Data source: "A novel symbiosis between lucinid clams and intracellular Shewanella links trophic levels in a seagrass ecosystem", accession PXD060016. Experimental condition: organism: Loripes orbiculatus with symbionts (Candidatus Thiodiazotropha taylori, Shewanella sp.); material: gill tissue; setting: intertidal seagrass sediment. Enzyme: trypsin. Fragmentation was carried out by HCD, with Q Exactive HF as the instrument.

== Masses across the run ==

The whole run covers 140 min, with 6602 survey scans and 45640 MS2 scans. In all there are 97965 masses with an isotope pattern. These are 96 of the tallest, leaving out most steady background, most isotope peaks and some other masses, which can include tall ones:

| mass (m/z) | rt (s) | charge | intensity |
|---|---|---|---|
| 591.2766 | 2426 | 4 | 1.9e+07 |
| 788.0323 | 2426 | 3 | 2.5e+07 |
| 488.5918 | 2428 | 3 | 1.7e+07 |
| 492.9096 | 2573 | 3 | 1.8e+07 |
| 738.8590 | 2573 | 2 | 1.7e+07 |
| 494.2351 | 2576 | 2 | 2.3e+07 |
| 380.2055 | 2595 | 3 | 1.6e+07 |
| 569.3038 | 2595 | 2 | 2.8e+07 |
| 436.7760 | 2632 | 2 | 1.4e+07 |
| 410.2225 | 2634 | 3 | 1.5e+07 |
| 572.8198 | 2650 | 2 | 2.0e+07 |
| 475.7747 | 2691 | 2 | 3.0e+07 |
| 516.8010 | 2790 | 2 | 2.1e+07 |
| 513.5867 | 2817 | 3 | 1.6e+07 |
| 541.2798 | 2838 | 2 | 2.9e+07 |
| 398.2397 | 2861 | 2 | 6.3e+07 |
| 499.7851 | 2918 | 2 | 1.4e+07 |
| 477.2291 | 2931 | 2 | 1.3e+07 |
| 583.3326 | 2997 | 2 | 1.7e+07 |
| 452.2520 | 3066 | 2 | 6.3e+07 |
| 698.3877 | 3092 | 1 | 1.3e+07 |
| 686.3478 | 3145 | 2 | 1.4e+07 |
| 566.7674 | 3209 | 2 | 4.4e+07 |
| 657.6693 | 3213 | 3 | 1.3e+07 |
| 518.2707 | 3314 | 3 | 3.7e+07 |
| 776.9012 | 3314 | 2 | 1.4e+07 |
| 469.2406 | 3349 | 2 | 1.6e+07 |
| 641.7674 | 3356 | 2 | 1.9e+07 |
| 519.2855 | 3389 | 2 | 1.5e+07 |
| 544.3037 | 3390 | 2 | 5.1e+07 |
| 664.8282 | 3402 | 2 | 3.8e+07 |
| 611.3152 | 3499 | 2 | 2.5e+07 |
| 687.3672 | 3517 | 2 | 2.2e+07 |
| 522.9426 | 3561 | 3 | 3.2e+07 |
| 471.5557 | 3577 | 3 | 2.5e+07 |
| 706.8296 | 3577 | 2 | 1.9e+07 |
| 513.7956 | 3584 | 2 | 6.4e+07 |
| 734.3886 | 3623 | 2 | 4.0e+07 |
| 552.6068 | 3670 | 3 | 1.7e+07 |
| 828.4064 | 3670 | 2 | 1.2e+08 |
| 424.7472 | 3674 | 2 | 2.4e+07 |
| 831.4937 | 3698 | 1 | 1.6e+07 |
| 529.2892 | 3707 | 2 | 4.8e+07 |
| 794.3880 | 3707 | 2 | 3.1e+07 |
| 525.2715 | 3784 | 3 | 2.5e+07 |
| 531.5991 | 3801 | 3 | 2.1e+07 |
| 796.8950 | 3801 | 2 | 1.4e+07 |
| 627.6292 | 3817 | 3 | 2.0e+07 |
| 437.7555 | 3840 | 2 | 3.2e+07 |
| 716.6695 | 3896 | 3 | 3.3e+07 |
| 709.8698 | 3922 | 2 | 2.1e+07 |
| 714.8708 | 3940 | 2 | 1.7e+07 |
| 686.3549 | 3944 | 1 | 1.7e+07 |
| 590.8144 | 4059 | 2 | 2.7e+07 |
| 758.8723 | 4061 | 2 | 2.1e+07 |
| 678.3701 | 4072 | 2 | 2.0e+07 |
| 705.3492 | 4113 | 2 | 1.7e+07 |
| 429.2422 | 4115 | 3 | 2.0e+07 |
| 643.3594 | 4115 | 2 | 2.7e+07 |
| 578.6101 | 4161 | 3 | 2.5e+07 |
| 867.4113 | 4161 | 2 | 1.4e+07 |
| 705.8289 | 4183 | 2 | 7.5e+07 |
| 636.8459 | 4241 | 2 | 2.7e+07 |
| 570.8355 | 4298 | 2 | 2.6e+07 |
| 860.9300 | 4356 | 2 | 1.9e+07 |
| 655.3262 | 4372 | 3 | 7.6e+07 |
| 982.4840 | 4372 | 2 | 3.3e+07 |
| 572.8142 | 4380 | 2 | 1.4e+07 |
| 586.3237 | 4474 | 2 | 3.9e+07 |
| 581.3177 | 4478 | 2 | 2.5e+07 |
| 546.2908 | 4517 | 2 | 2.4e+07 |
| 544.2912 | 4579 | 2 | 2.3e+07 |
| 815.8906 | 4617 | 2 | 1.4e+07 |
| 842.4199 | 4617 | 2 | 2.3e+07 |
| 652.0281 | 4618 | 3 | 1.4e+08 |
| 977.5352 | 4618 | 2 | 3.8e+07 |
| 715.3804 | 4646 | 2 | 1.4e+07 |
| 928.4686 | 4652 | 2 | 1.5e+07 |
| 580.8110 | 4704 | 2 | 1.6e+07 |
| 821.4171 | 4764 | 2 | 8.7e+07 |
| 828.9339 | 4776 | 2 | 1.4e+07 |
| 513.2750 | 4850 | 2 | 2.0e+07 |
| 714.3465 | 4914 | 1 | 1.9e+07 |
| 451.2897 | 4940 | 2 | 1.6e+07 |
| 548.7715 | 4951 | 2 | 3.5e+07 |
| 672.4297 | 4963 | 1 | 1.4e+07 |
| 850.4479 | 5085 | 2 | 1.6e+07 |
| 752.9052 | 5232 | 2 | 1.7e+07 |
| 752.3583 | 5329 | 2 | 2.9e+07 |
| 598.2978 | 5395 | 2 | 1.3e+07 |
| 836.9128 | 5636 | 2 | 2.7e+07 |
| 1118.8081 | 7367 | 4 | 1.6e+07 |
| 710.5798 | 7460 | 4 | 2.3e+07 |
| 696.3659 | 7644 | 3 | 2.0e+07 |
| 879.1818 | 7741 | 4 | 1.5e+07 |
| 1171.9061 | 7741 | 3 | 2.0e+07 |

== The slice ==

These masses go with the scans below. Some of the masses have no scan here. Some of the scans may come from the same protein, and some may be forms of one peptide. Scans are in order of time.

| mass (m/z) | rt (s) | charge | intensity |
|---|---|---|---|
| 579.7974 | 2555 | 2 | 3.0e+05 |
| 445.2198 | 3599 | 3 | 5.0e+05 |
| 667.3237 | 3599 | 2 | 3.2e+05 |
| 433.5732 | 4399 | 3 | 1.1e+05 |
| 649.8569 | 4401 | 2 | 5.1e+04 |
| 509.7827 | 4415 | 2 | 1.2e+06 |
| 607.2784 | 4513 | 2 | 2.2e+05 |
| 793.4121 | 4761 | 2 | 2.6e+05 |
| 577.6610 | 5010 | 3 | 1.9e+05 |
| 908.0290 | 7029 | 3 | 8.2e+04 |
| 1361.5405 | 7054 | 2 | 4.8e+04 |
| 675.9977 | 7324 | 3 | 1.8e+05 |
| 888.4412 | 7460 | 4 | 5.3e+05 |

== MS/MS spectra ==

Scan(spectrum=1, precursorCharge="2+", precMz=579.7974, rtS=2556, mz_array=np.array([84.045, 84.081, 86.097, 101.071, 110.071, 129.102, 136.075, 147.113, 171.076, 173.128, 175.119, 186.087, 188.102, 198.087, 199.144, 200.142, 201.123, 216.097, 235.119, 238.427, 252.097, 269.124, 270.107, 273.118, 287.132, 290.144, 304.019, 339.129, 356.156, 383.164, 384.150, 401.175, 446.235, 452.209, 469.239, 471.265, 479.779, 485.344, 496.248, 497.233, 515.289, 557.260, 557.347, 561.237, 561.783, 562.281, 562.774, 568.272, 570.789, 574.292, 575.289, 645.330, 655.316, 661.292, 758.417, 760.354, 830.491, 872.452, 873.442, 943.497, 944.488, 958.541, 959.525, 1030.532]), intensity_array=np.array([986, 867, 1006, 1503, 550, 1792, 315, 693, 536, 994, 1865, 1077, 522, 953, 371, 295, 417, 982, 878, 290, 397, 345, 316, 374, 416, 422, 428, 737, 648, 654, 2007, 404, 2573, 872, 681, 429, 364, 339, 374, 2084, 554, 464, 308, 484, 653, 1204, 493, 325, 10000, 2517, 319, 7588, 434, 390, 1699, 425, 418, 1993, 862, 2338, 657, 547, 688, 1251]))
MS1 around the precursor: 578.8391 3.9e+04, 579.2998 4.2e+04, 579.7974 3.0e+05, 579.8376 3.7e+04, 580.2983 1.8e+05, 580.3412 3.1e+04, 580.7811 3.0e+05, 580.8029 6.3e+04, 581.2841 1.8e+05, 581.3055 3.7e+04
Assigned peaks:
* 175.119 = y1 +R
* 290.144 = y2 +D
* 446.235 = y4 +GV
* 574.292 = y5 +Q
* 645.330 = y6 +A
* 758.417 = y7 +I
* 872.452 = y8 +N
* 943.497 = y9 +A
* 1030.532 = y10 +S
* 216.097 = b2 +QS
* 287.132 = b3 +A
* 401.175 = b4 +N
* 273.118 = y2-NH3
* 557.260 = y5-NH3
* 198.087 = b2-H2O
* 269.124 = b3-H2O
* 270.107 = b3-NH3
* 383.164 = b4-H2O
* 384.150 = b4-NH3
* 496.248 = b5-H2O
* 497.233 = b5-NH3
* 568.272 = b6-NH3
* 101.071 = a1
* 188.102 = a2
* 570.789 = precursor-H2O^2
* 186.087 = int AN
* 84.045 = Imm-Q-NH3
* 86.097 = Imm-L/I
Call: QSANIAQGVDR
ID confidence: 99%
Protein: S-adenosylmethionine synthase (metK, A0A9E4P240, Candidatus Thiodiazotropha)

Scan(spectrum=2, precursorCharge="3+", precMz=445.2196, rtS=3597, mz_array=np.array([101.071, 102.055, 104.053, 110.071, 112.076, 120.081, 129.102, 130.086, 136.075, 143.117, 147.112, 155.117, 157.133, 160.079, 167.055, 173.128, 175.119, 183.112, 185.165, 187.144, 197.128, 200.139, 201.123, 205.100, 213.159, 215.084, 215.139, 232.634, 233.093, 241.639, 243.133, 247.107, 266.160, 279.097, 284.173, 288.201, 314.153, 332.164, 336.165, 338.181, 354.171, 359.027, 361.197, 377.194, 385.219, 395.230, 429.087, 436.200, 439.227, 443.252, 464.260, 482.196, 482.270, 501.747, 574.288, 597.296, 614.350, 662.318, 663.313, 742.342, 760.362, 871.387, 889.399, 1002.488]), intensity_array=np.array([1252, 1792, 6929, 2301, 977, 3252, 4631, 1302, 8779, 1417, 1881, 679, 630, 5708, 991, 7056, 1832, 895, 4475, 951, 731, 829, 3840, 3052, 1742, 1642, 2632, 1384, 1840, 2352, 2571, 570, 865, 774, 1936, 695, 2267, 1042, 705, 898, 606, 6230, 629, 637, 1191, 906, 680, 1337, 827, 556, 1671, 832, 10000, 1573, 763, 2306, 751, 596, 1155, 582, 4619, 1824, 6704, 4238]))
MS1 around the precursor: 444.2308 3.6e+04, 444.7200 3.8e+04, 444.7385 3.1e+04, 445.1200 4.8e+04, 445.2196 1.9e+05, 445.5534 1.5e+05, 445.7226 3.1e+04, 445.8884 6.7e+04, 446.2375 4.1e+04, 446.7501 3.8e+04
Assigned peaks:
* 147.112 = y1 +K
* 284.173 = y2 +H
* 385.219 = y3 +T
* 482.270 = y4 +P
* 241.639 = y4^2
* 597.296 = y5 +D
* 760.362 = y6 +Y
* 889.399 = y7 +E
* 1002.488 = y8 +I
* 501.747 = y8^2
* 233.093 = b2 +MT
* 332.164 = b3 +V
* 574.288 = b5 +IE
* 129.102 = y1-H2O
* 130.086 = y1-NH3
* 266.160 = y2-H2O
* 464.260 = y4-H2O
* 232.634 = y4-H2O^2
* 742.342 = y6-H2O
* 871.387 = y7-H2O
* 436.200 = y7-H2O^2
* 215.084 = b2-H2O
* 314.153 = b3-H2O
* 205.100 = a2
* 173.128 = int TV-CO
* 183.112 = int TV-H2O
* 185.165 = int VI-CO
* 201.123 = int TV
* 213.159 = int VI
* 215.139 = int IE-CO
* 243.133 = int IE
* 279.097 = int YD
* 336.165 = int PTH
* 102.055 = Imm-E
* 104.053 = Imm-M
* 110.071 = Imm-H
* 136.075 = Imm-Y
Call: MTVIEYDPTHK
ID confidence: 99%
Protein: Nitrogenase iron protein (nifH, A0A9E4PA85, Candidatus Thiodiazotropha)

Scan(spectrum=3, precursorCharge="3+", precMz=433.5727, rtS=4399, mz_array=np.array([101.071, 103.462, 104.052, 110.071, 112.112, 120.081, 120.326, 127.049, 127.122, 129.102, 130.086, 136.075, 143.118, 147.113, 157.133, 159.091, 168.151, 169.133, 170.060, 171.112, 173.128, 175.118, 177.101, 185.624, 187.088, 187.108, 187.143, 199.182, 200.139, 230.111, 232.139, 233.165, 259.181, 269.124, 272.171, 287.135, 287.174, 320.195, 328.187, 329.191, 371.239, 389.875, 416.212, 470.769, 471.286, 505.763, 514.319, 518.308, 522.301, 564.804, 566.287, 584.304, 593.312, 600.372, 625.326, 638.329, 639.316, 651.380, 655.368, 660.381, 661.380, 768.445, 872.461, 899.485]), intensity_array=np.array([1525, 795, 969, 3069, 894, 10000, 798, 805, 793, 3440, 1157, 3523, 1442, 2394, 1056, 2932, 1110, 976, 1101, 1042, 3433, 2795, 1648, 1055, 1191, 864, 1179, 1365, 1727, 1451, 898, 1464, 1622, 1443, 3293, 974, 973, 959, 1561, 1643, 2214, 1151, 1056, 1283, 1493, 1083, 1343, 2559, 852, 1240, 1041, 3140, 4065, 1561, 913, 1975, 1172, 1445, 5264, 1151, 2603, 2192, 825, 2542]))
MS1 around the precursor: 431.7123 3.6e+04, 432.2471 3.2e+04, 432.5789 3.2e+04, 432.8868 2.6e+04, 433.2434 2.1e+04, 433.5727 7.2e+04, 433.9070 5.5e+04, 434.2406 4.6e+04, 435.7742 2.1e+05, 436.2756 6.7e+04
Assigned peaks:
* 175.118 = y1 +R
* 272.171 = y2 +P
* 371.239 = y3 +V
* 518.308 = y4 +F
* 655.368 = y5 +H
* 328.187 = y5^2
* 768.445 = y6 +I
* 899.485 = y7 +M
* 564.804 = y9^2 +TQ
* 593.312 = y10^2 +G
* 171.112 = b2 +LG
* 584.304 = y10-H2O^2
* 505.763 = b9-NH3^2
* 143.118 = a2
* 230.111 = int TQ
* 269.124 = int GTQ-H2O
* 287.135 = int GTQ
* 101.071 = Imm-Q
* 104.052 = Imm-M
* 110.071 = Imm-H
* 120.081 = Imm-F
Call: LGTQMIHFVPR
ID confidence: 99%
Protein: Nitrogenase iron protein (nifH, A0A9E4PA85, Candidatus Thiodiazotropha)

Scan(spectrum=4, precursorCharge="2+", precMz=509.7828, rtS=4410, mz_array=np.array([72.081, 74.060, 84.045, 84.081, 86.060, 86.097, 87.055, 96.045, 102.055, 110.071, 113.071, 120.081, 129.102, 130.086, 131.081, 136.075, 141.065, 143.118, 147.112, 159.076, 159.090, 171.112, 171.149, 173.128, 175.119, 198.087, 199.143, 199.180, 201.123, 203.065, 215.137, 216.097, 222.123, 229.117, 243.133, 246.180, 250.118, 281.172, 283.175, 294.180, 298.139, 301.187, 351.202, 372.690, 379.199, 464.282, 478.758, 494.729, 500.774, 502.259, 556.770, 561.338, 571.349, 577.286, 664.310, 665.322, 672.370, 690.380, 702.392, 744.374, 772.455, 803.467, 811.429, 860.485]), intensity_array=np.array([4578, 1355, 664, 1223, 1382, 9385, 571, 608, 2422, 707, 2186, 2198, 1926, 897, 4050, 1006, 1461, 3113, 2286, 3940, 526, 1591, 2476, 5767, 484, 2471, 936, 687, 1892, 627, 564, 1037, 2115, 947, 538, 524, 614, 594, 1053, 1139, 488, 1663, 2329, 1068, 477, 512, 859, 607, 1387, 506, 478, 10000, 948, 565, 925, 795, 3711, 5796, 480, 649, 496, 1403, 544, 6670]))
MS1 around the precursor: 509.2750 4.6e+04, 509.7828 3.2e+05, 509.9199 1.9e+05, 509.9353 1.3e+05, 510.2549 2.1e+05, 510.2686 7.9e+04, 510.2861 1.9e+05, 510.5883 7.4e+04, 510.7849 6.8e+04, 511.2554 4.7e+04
Assigned peaks:
* 147.112 = y1 +K
* 294.180 = y2 +F
* 351.202 = y3 +G
* 464.282 = y4 +L
* 561.338 = y5 +P
* 281.172 = y5^2
* 690.380 = y6 +E
* 803.467 = y7 +I
* 860.485 = y8 +G
* 159.076 = b2 +GT
* 216.097 = b3 +G
* 129.102 = y1-H2O
* 130.086 = y1-NH3
* 672.370 = y6-H2O
* 141.065 = b2-H2O
* 198.087 = b3-H2O
* 131.081 = a2
* 500.774 = precursor-H2O^2
* 143.118 = int GI-CO
* 171.112 = int GI
* 215.137 = int IE-CO
* 243.133 = int IE
* 74.060 = Imm-T
* 84.045 = Imm-E-H2O
* 84.081 = Imm-K-NH3
* 86.097 = Imm-L/I
* 102.055 = Imm-E
* 120.081 = Imm-F
Call: GTGIEPLGFK
ID confidence: 99%
Protein: CDGSH iron-sulfur domain-containing protein (JAZ07_05535, A0A9E4KAZ0, Candidatus Thiodiazotropha)

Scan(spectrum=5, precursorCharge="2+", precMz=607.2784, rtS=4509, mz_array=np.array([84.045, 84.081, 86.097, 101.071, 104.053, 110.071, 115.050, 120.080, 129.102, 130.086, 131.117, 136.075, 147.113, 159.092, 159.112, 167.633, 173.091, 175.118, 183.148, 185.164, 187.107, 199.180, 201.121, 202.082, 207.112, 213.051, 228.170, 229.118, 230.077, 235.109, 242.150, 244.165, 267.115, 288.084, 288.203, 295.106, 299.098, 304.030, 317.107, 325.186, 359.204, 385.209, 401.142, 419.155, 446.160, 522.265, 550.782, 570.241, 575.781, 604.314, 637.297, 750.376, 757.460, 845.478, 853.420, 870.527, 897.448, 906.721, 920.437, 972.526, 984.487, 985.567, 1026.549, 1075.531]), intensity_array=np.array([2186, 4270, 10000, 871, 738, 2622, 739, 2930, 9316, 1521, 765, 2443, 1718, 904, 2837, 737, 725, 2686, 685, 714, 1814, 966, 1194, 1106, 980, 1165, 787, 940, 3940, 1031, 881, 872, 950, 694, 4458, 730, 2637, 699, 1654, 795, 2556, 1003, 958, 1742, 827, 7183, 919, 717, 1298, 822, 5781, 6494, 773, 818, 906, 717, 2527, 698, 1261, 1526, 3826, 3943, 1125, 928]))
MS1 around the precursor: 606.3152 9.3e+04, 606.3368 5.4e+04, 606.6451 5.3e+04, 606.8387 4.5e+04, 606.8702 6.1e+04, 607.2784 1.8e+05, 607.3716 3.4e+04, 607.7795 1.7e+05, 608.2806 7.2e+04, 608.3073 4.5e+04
Assigned peaks:
* 175.118 = y1 +R
* 359.204 = y3 +PS
* 522.265 = y4 +Y
* 637.297 = y5 +D
* 750.376 = y6 +L
* 897.448 = y7 +F
* 984.487 = y8 +S
* 230.077 = b2 +DN
* 317.107 = b3 +S
* 213.051 = b2-NH3
* 299.098 = b3-H2O
* 446.160 = b4-H2O
* 202.082 = a2
* 201.121 = int LD-CO
* 207.112 = int SF-CO
* 229.118 = int LD
* 235.109 = int SF
* 86.097 = Imm-L/I
* 120.080 = Imm-F
* 136.075 = Imm-Y
Call: DNSFLDYPSR
ID confidence: 99%
Protein: Peptidylprolyl isomerase (JAZ07_10275, A0A9E4N3F2, Candidatus Thiodiazotropha)

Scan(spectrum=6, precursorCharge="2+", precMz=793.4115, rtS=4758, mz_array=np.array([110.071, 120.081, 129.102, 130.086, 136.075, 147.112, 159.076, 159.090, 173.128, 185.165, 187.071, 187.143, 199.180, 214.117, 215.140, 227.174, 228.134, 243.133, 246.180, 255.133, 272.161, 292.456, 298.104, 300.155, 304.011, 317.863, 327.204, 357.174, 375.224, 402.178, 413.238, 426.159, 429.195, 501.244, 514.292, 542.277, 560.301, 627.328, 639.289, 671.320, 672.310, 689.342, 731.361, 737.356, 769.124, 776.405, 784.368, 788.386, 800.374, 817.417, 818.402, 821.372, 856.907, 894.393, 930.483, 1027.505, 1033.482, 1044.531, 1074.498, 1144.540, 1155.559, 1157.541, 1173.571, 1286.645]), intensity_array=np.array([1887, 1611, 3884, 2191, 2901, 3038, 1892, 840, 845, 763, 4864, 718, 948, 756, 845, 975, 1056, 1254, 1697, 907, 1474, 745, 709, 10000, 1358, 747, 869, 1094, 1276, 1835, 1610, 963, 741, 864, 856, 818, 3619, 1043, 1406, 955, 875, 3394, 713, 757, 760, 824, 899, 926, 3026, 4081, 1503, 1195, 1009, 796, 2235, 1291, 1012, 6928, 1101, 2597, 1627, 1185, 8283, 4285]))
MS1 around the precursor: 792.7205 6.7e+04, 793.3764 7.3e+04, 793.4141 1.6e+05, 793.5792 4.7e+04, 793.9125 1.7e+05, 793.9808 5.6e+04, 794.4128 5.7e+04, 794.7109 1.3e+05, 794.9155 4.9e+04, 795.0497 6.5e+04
Assigned peaks:
* 147.112 = y1 +K
* 246.180 = y2 +V
* 375.224 = y3 +E
* 560.301 = y5 +GQ
* 689.342 = y6 +E
* 930.483 = y8 +LQ
* 1044.531 = y9 +N
* 1173.571 = y10 +E
* 1286.645 = y11 +L
* 187.071 = b2 +DA
* 300.155 = b3 +L
* 413.238 = b4 +L
* 542.277 = b5 +E
* 129.102 = y1-H2O
* 130.086 = y1-NH3
* 672.310 = y6-NH3
* 800.374 = y7-NH3
* 1027.505 = y9-NH3
* 1155.559 = y10-H2O
* 639.289 = b6-NH3
* 159.076 = a2
* 272.161 = a3
* 199.180 = int LL-CO
* 215.140 = int LE-CO
* 227.174 = int LL
* 228.134 = int NL
* 243.133 = int LE
* 357.174 = int LEN
Call: DALLENLQEGQEVK
ID confidence: 99%

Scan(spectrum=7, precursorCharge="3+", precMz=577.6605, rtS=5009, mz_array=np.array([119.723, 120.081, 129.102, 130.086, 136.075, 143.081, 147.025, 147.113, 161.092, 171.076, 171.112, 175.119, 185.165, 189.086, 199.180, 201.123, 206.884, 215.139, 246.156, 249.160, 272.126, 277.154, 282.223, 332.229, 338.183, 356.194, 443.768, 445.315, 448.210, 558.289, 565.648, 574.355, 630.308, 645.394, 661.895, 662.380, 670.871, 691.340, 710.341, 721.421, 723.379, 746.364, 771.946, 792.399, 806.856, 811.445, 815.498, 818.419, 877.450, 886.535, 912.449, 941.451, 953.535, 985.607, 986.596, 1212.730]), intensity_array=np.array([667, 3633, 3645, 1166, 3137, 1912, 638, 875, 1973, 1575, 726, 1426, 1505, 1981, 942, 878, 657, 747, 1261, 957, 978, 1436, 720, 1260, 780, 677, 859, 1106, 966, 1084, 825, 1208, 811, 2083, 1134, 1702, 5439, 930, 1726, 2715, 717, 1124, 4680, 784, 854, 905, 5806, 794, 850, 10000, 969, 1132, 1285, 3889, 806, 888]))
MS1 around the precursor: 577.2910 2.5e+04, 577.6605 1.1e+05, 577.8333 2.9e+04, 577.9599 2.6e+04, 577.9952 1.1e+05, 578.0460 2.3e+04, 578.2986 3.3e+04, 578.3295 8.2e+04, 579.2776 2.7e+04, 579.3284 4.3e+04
Assigned peaks:
* 147.113 = y1 +K
* 332.229 = y3 +GK
* 445.315 = y4 +L
* 574.355 = y5 +E
* 645.394 = y6 +A
* 815.498 = y8 +GL
* 886.535 = y9 +A
* 443.768 = y9^2
* 985.607 = y10 +V
* 1212.730 = y12 +NL
* 721.421 = y14^2 +TQ
* 771.946 = y15^2 +T
* 189.086 = b2 +ST
* 746.364 = b7
* 129.102 = y1-H2O
* 130.086 = y1-NH3
* 661.895 = y13-H2O^2
* 662.380 = y13-NH3^2
* 171.076 = b2-H2O
* 272.126 = b3-H2O
* 161.092 = a2
* 171.112 = int VA
* 356.194 = int QNL
Call: STTTQNLVAGLAELGKK
ID confidence: 99%
Protein: Nitrogenase iron protein (nifH, A0A9E4PA85, Candidatus Thiodiazotropha)

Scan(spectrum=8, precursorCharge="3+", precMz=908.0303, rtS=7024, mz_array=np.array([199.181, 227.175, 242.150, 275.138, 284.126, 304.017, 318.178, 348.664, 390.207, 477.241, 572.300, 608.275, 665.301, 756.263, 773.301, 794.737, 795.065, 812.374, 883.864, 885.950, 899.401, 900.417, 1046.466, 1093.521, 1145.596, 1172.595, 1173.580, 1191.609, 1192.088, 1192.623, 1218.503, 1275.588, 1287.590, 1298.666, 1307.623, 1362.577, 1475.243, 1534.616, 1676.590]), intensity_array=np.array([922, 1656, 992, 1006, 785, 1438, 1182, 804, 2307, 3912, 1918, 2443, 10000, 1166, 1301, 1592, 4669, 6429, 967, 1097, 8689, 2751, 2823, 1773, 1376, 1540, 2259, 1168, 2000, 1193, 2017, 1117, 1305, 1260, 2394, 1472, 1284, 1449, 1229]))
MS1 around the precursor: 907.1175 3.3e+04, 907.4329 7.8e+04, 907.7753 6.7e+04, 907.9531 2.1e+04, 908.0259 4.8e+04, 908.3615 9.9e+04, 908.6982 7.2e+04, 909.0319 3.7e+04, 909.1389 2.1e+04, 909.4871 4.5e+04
Assigned peaks:
* 390.207 = y4
* 477.241 = y5 +S
* 608.275 = y6 +M
* 665.301 = y7 +G
* 812.374 = y8 +F
* 899.401 = y9 +S
* 1046.466 = y10 +F
* 1218.503 = y12 +GD
* 1362.577 = y14 +GS
* 1534.616 = y16 +GD
* 773.301 = b7
* 1676.590 = b17
* 756.263 = b7-NH3
Call: GWGNDGWGDGWGDGSGDFSFGMSGSAR
ID confidence: 90%
Protein: Uncharacterized protein (JAY77_20090, A0A9E4JSP7, Candidatus Thiodiazotropha)

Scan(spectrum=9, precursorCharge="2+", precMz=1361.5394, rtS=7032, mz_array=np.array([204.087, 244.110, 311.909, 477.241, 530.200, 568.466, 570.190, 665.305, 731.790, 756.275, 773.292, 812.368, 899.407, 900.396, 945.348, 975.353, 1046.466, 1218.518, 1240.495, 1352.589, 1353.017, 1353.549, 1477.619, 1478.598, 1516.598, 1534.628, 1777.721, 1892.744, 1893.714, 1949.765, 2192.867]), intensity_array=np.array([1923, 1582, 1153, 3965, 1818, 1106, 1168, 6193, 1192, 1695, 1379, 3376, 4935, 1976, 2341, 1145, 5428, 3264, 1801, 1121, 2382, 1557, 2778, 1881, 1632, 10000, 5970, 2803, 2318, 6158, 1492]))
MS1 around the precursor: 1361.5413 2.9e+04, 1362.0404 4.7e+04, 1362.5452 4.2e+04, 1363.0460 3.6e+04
Same neutral mass as scan 8, at another charge and at about the same time. The peaks in common include that scan's b7, y5, y7, y8, y9, y10, y12 and y16.
Assigned peaks:
* 477.241 = y5
* 665.305 = y7 +GM
* 812.368 = y8 +F
* 899.407 = y9 +S
* 1046.466 = y10 +F
* 1218.518 = y12 +GD
* 1477.619 = y15 +DGS
* 1534.628 = y16 +G
* 1777.721 = y18 +GW
* 1892.744 = y19 +D
* 1949.765 = y20 +G
* 2192.867 = y22 +GW
* 244.110 = b2 +GW
* 530.200 = b5 +GND
* 773.292 = b7 +GW
* 945.348 = b9 +GD
* 1516.598 = y16-H2O
* 570.190 = b6-NH3
* 756.275 = b7-NH3
* 1353.017 = precursor-NH3^2
Call: GWGNDGWGDGWGDGSGDFSFGMSGSAR
ID confidence: 99%
Protein: Uncharacterized protein (JAY77_20090, A0A9E4JSP7, Candidatus Thiodiazotropha)

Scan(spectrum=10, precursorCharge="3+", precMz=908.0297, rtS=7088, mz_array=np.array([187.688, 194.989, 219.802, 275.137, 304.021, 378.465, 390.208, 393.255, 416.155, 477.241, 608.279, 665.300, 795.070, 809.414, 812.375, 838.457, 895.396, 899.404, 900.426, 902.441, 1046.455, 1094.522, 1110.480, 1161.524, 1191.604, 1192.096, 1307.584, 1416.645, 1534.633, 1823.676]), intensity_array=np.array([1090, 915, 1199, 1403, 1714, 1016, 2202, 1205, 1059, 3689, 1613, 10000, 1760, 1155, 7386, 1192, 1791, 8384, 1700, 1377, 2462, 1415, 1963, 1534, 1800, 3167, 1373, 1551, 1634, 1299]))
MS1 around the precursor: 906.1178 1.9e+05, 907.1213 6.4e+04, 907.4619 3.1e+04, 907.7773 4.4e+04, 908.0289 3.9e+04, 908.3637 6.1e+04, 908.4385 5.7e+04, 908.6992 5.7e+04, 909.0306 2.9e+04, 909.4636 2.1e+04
The same precursor as scan 8. Recurring here: scan 8's y4, y5, y6, y7, y8, y9, y10 and y16.
Assigned peaks:
* 390.208 = y4
* 477.241 = y5 +S
* 608.279 = y6 +M
* 665.300 = y7 +G
* 812.375 = y8 +F
* 899.404 = y9 +S
* 1046.455 = y10 +F
* 1534.633 = y16
* 1823.676 = b18
* 416.155 = int DGWG
Call: GWGNDGWGDGWGDGSGDFSFGMSGSAR
ID confidence: 90%
Protein: Uncharacterized protein (JAY77_20090, A0A9E4JSP7, Candidatus Thiodiazotropha)

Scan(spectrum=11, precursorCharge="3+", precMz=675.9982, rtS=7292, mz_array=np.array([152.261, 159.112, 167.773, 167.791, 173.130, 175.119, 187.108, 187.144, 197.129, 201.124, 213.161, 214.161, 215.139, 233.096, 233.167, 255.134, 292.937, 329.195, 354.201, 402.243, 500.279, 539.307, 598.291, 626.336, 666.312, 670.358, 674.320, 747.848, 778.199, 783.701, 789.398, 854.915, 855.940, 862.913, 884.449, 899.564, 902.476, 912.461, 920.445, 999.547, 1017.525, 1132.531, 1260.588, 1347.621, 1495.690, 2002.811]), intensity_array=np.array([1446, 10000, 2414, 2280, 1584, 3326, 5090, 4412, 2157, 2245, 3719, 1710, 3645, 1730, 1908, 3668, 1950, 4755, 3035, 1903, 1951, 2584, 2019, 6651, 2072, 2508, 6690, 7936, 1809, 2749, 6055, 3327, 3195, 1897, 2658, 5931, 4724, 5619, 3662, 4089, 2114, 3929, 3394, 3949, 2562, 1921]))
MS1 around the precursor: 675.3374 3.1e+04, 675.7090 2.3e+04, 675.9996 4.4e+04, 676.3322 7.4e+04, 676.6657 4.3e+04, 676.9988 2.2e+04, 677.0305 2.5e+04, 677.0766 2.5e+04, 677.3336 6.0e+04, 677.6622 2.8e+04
Assigned peaks:
* 175.119 = y1 +R
* 402.243 = y3 +QV
* 539.307 = y4 +H
* 626.336 = y5 +S
* 789.398 = y6 +Y
* 902.476 = y7 +L
* 1017.525 = y8 +D
* 1132.531 = y9 +D
* 1260.588 = y11 +GA
* 1347.621 = y12 +S
* 674.320 = y12^2
* 747.848 = y13^2 +F
* 854.915 = y15^2 +TL
* 920.445 = y16^2 +M
* 187.108 = b2 +SV
* 159.112 = a2
* 187.144 = int TL-CO
* 197.129 = int TL-H2O
* 215.139 = int TL
* 233.096 = int MT
Call: SVMTLFSGADDLYSHQVR
ID confidence: 99%
Protein: Stringent starvation protein A (sspA, A0A073KT98, Shewanella xiamenensis)

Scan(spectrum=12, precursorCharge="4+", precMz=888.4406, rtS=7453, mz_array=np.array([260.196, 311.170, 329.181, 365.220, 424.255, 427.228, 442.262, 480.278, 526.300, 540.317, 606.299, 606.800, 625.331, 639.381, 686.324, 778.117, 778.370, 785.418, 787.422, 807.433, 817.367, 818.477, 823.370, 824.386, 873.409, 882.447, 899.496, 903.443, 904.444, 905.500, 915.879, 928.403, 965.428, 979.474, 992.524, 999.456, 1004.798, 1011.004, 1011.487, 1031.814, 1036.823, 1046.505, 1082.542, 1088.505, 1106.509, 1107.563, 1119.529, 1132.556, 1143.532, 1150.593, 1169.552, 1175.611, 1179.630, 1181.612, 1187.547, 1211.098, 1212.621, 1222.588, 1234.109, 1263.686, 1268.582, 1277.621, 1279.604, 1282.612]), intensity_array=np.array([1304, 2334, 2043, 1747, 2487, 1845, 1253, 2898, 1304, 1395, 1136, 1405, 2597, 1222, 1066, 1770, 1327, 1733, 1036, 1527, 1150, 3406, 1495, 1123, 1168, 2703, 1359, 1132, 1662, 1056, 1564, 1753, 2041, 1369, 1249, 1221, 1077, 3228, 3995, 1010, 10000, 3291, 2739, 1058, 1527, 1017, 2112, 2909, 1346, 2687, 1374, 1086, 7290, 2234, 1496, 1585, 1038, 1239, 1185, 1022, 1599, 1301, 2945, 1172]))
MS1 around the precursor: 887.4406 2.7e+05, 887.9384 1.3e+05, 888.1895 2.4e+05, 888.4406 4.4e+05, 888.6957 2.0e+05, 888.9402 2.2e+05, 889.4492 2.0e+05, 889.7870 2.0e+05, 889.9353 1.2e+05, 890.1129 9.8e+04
Assigned peaks:
* 260.196 = y2 +LK
* 480.278 = y4 +GY
* 818.477 = y7 +PQI
* 905.500 = y8 +S
* 992.524 = y9 +S
* 1107.563 = y10 +D
* 1222.588 = y11 +D
* 1279.604 = y12 +G
* 1143.532 = y21^2
* 427.228 = b5
* 526.300 = b6 +V
* 639.381 = b7 +I
* 899.496 = b9 +PY
* 1263.686 = b13
* 1268.582 = y24-NH3^2
* 625.331 = int PYPPGI
Call: VAANAVIPYPPGIPMLMSGENFGDDSSPQIGYLK picked at isotope +2
ID confidence: 55%
Competing matches: VAANAVIPYPPGIPMLMSGEN[Deamidated]FGDDSSPQIGYLK picked at isotope +1 (prob. 35%)

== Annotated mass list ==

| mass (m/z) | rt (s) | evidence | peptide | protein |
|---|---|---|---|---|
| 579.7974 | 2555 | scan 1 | QSANIAQGVDR | metK |
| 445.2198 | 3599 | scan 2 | MTVIEYDPTHK | nifH |
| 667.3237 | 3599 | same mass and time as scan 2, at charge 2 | MTVIEYDPTHK | nifH |
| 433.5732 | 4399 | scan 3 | LGTQMIHFVPR | nifH |
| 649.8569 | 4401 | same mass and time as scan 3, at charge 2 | LGTQMIHFVPR | nifH |
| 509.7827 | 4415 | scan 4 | GTGIEPLGFK | CDGSH iron-sulfur domain-containing protein (A0A9E4KAZ0) |
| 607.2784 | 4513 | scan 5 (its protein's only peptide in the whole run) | DNSFLDYPSR | Peptidylprolyl isomerase (A0A9E4N3F2) (rests on one peptide) |
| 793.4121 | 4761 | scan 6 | DALLENLQEGQEVK | - |
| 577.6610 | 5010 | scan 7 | STTTQNLVAGLAELGKK | nifH |
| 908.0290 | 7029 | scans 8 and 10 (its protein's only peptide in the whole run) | GWGNDGWGDGWGDGSGDFSFGMSGSAR | Uncharacterized protein (A0A9E4JSP7) (rests on one peptide) |
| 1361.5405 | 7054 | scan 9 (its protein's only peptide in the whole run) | GWGNDGWGDGWGDGSGDFSFGMSGSAR | Uncharacterized protein (A0A9E4JSP7) (rests on one peptide) |
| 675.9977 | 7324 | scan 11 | SVMTLFSGADDLYSHQVR | sspA |
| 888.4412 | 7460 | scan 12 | VAANAVIPYPPGIPMLMSGENFGDDSSPQIGYLK picked at isotope +2 (uncertain) | - |

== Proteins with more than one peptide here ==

- Scans 2, 3 and 7: 3 peptides of Nitrogenase iron protein (nifH, A0A9E4PA85, Candidatus Thiodiazotropha). These scans cover residues 17-33, 204-214 and 226-236 of its 292 residues.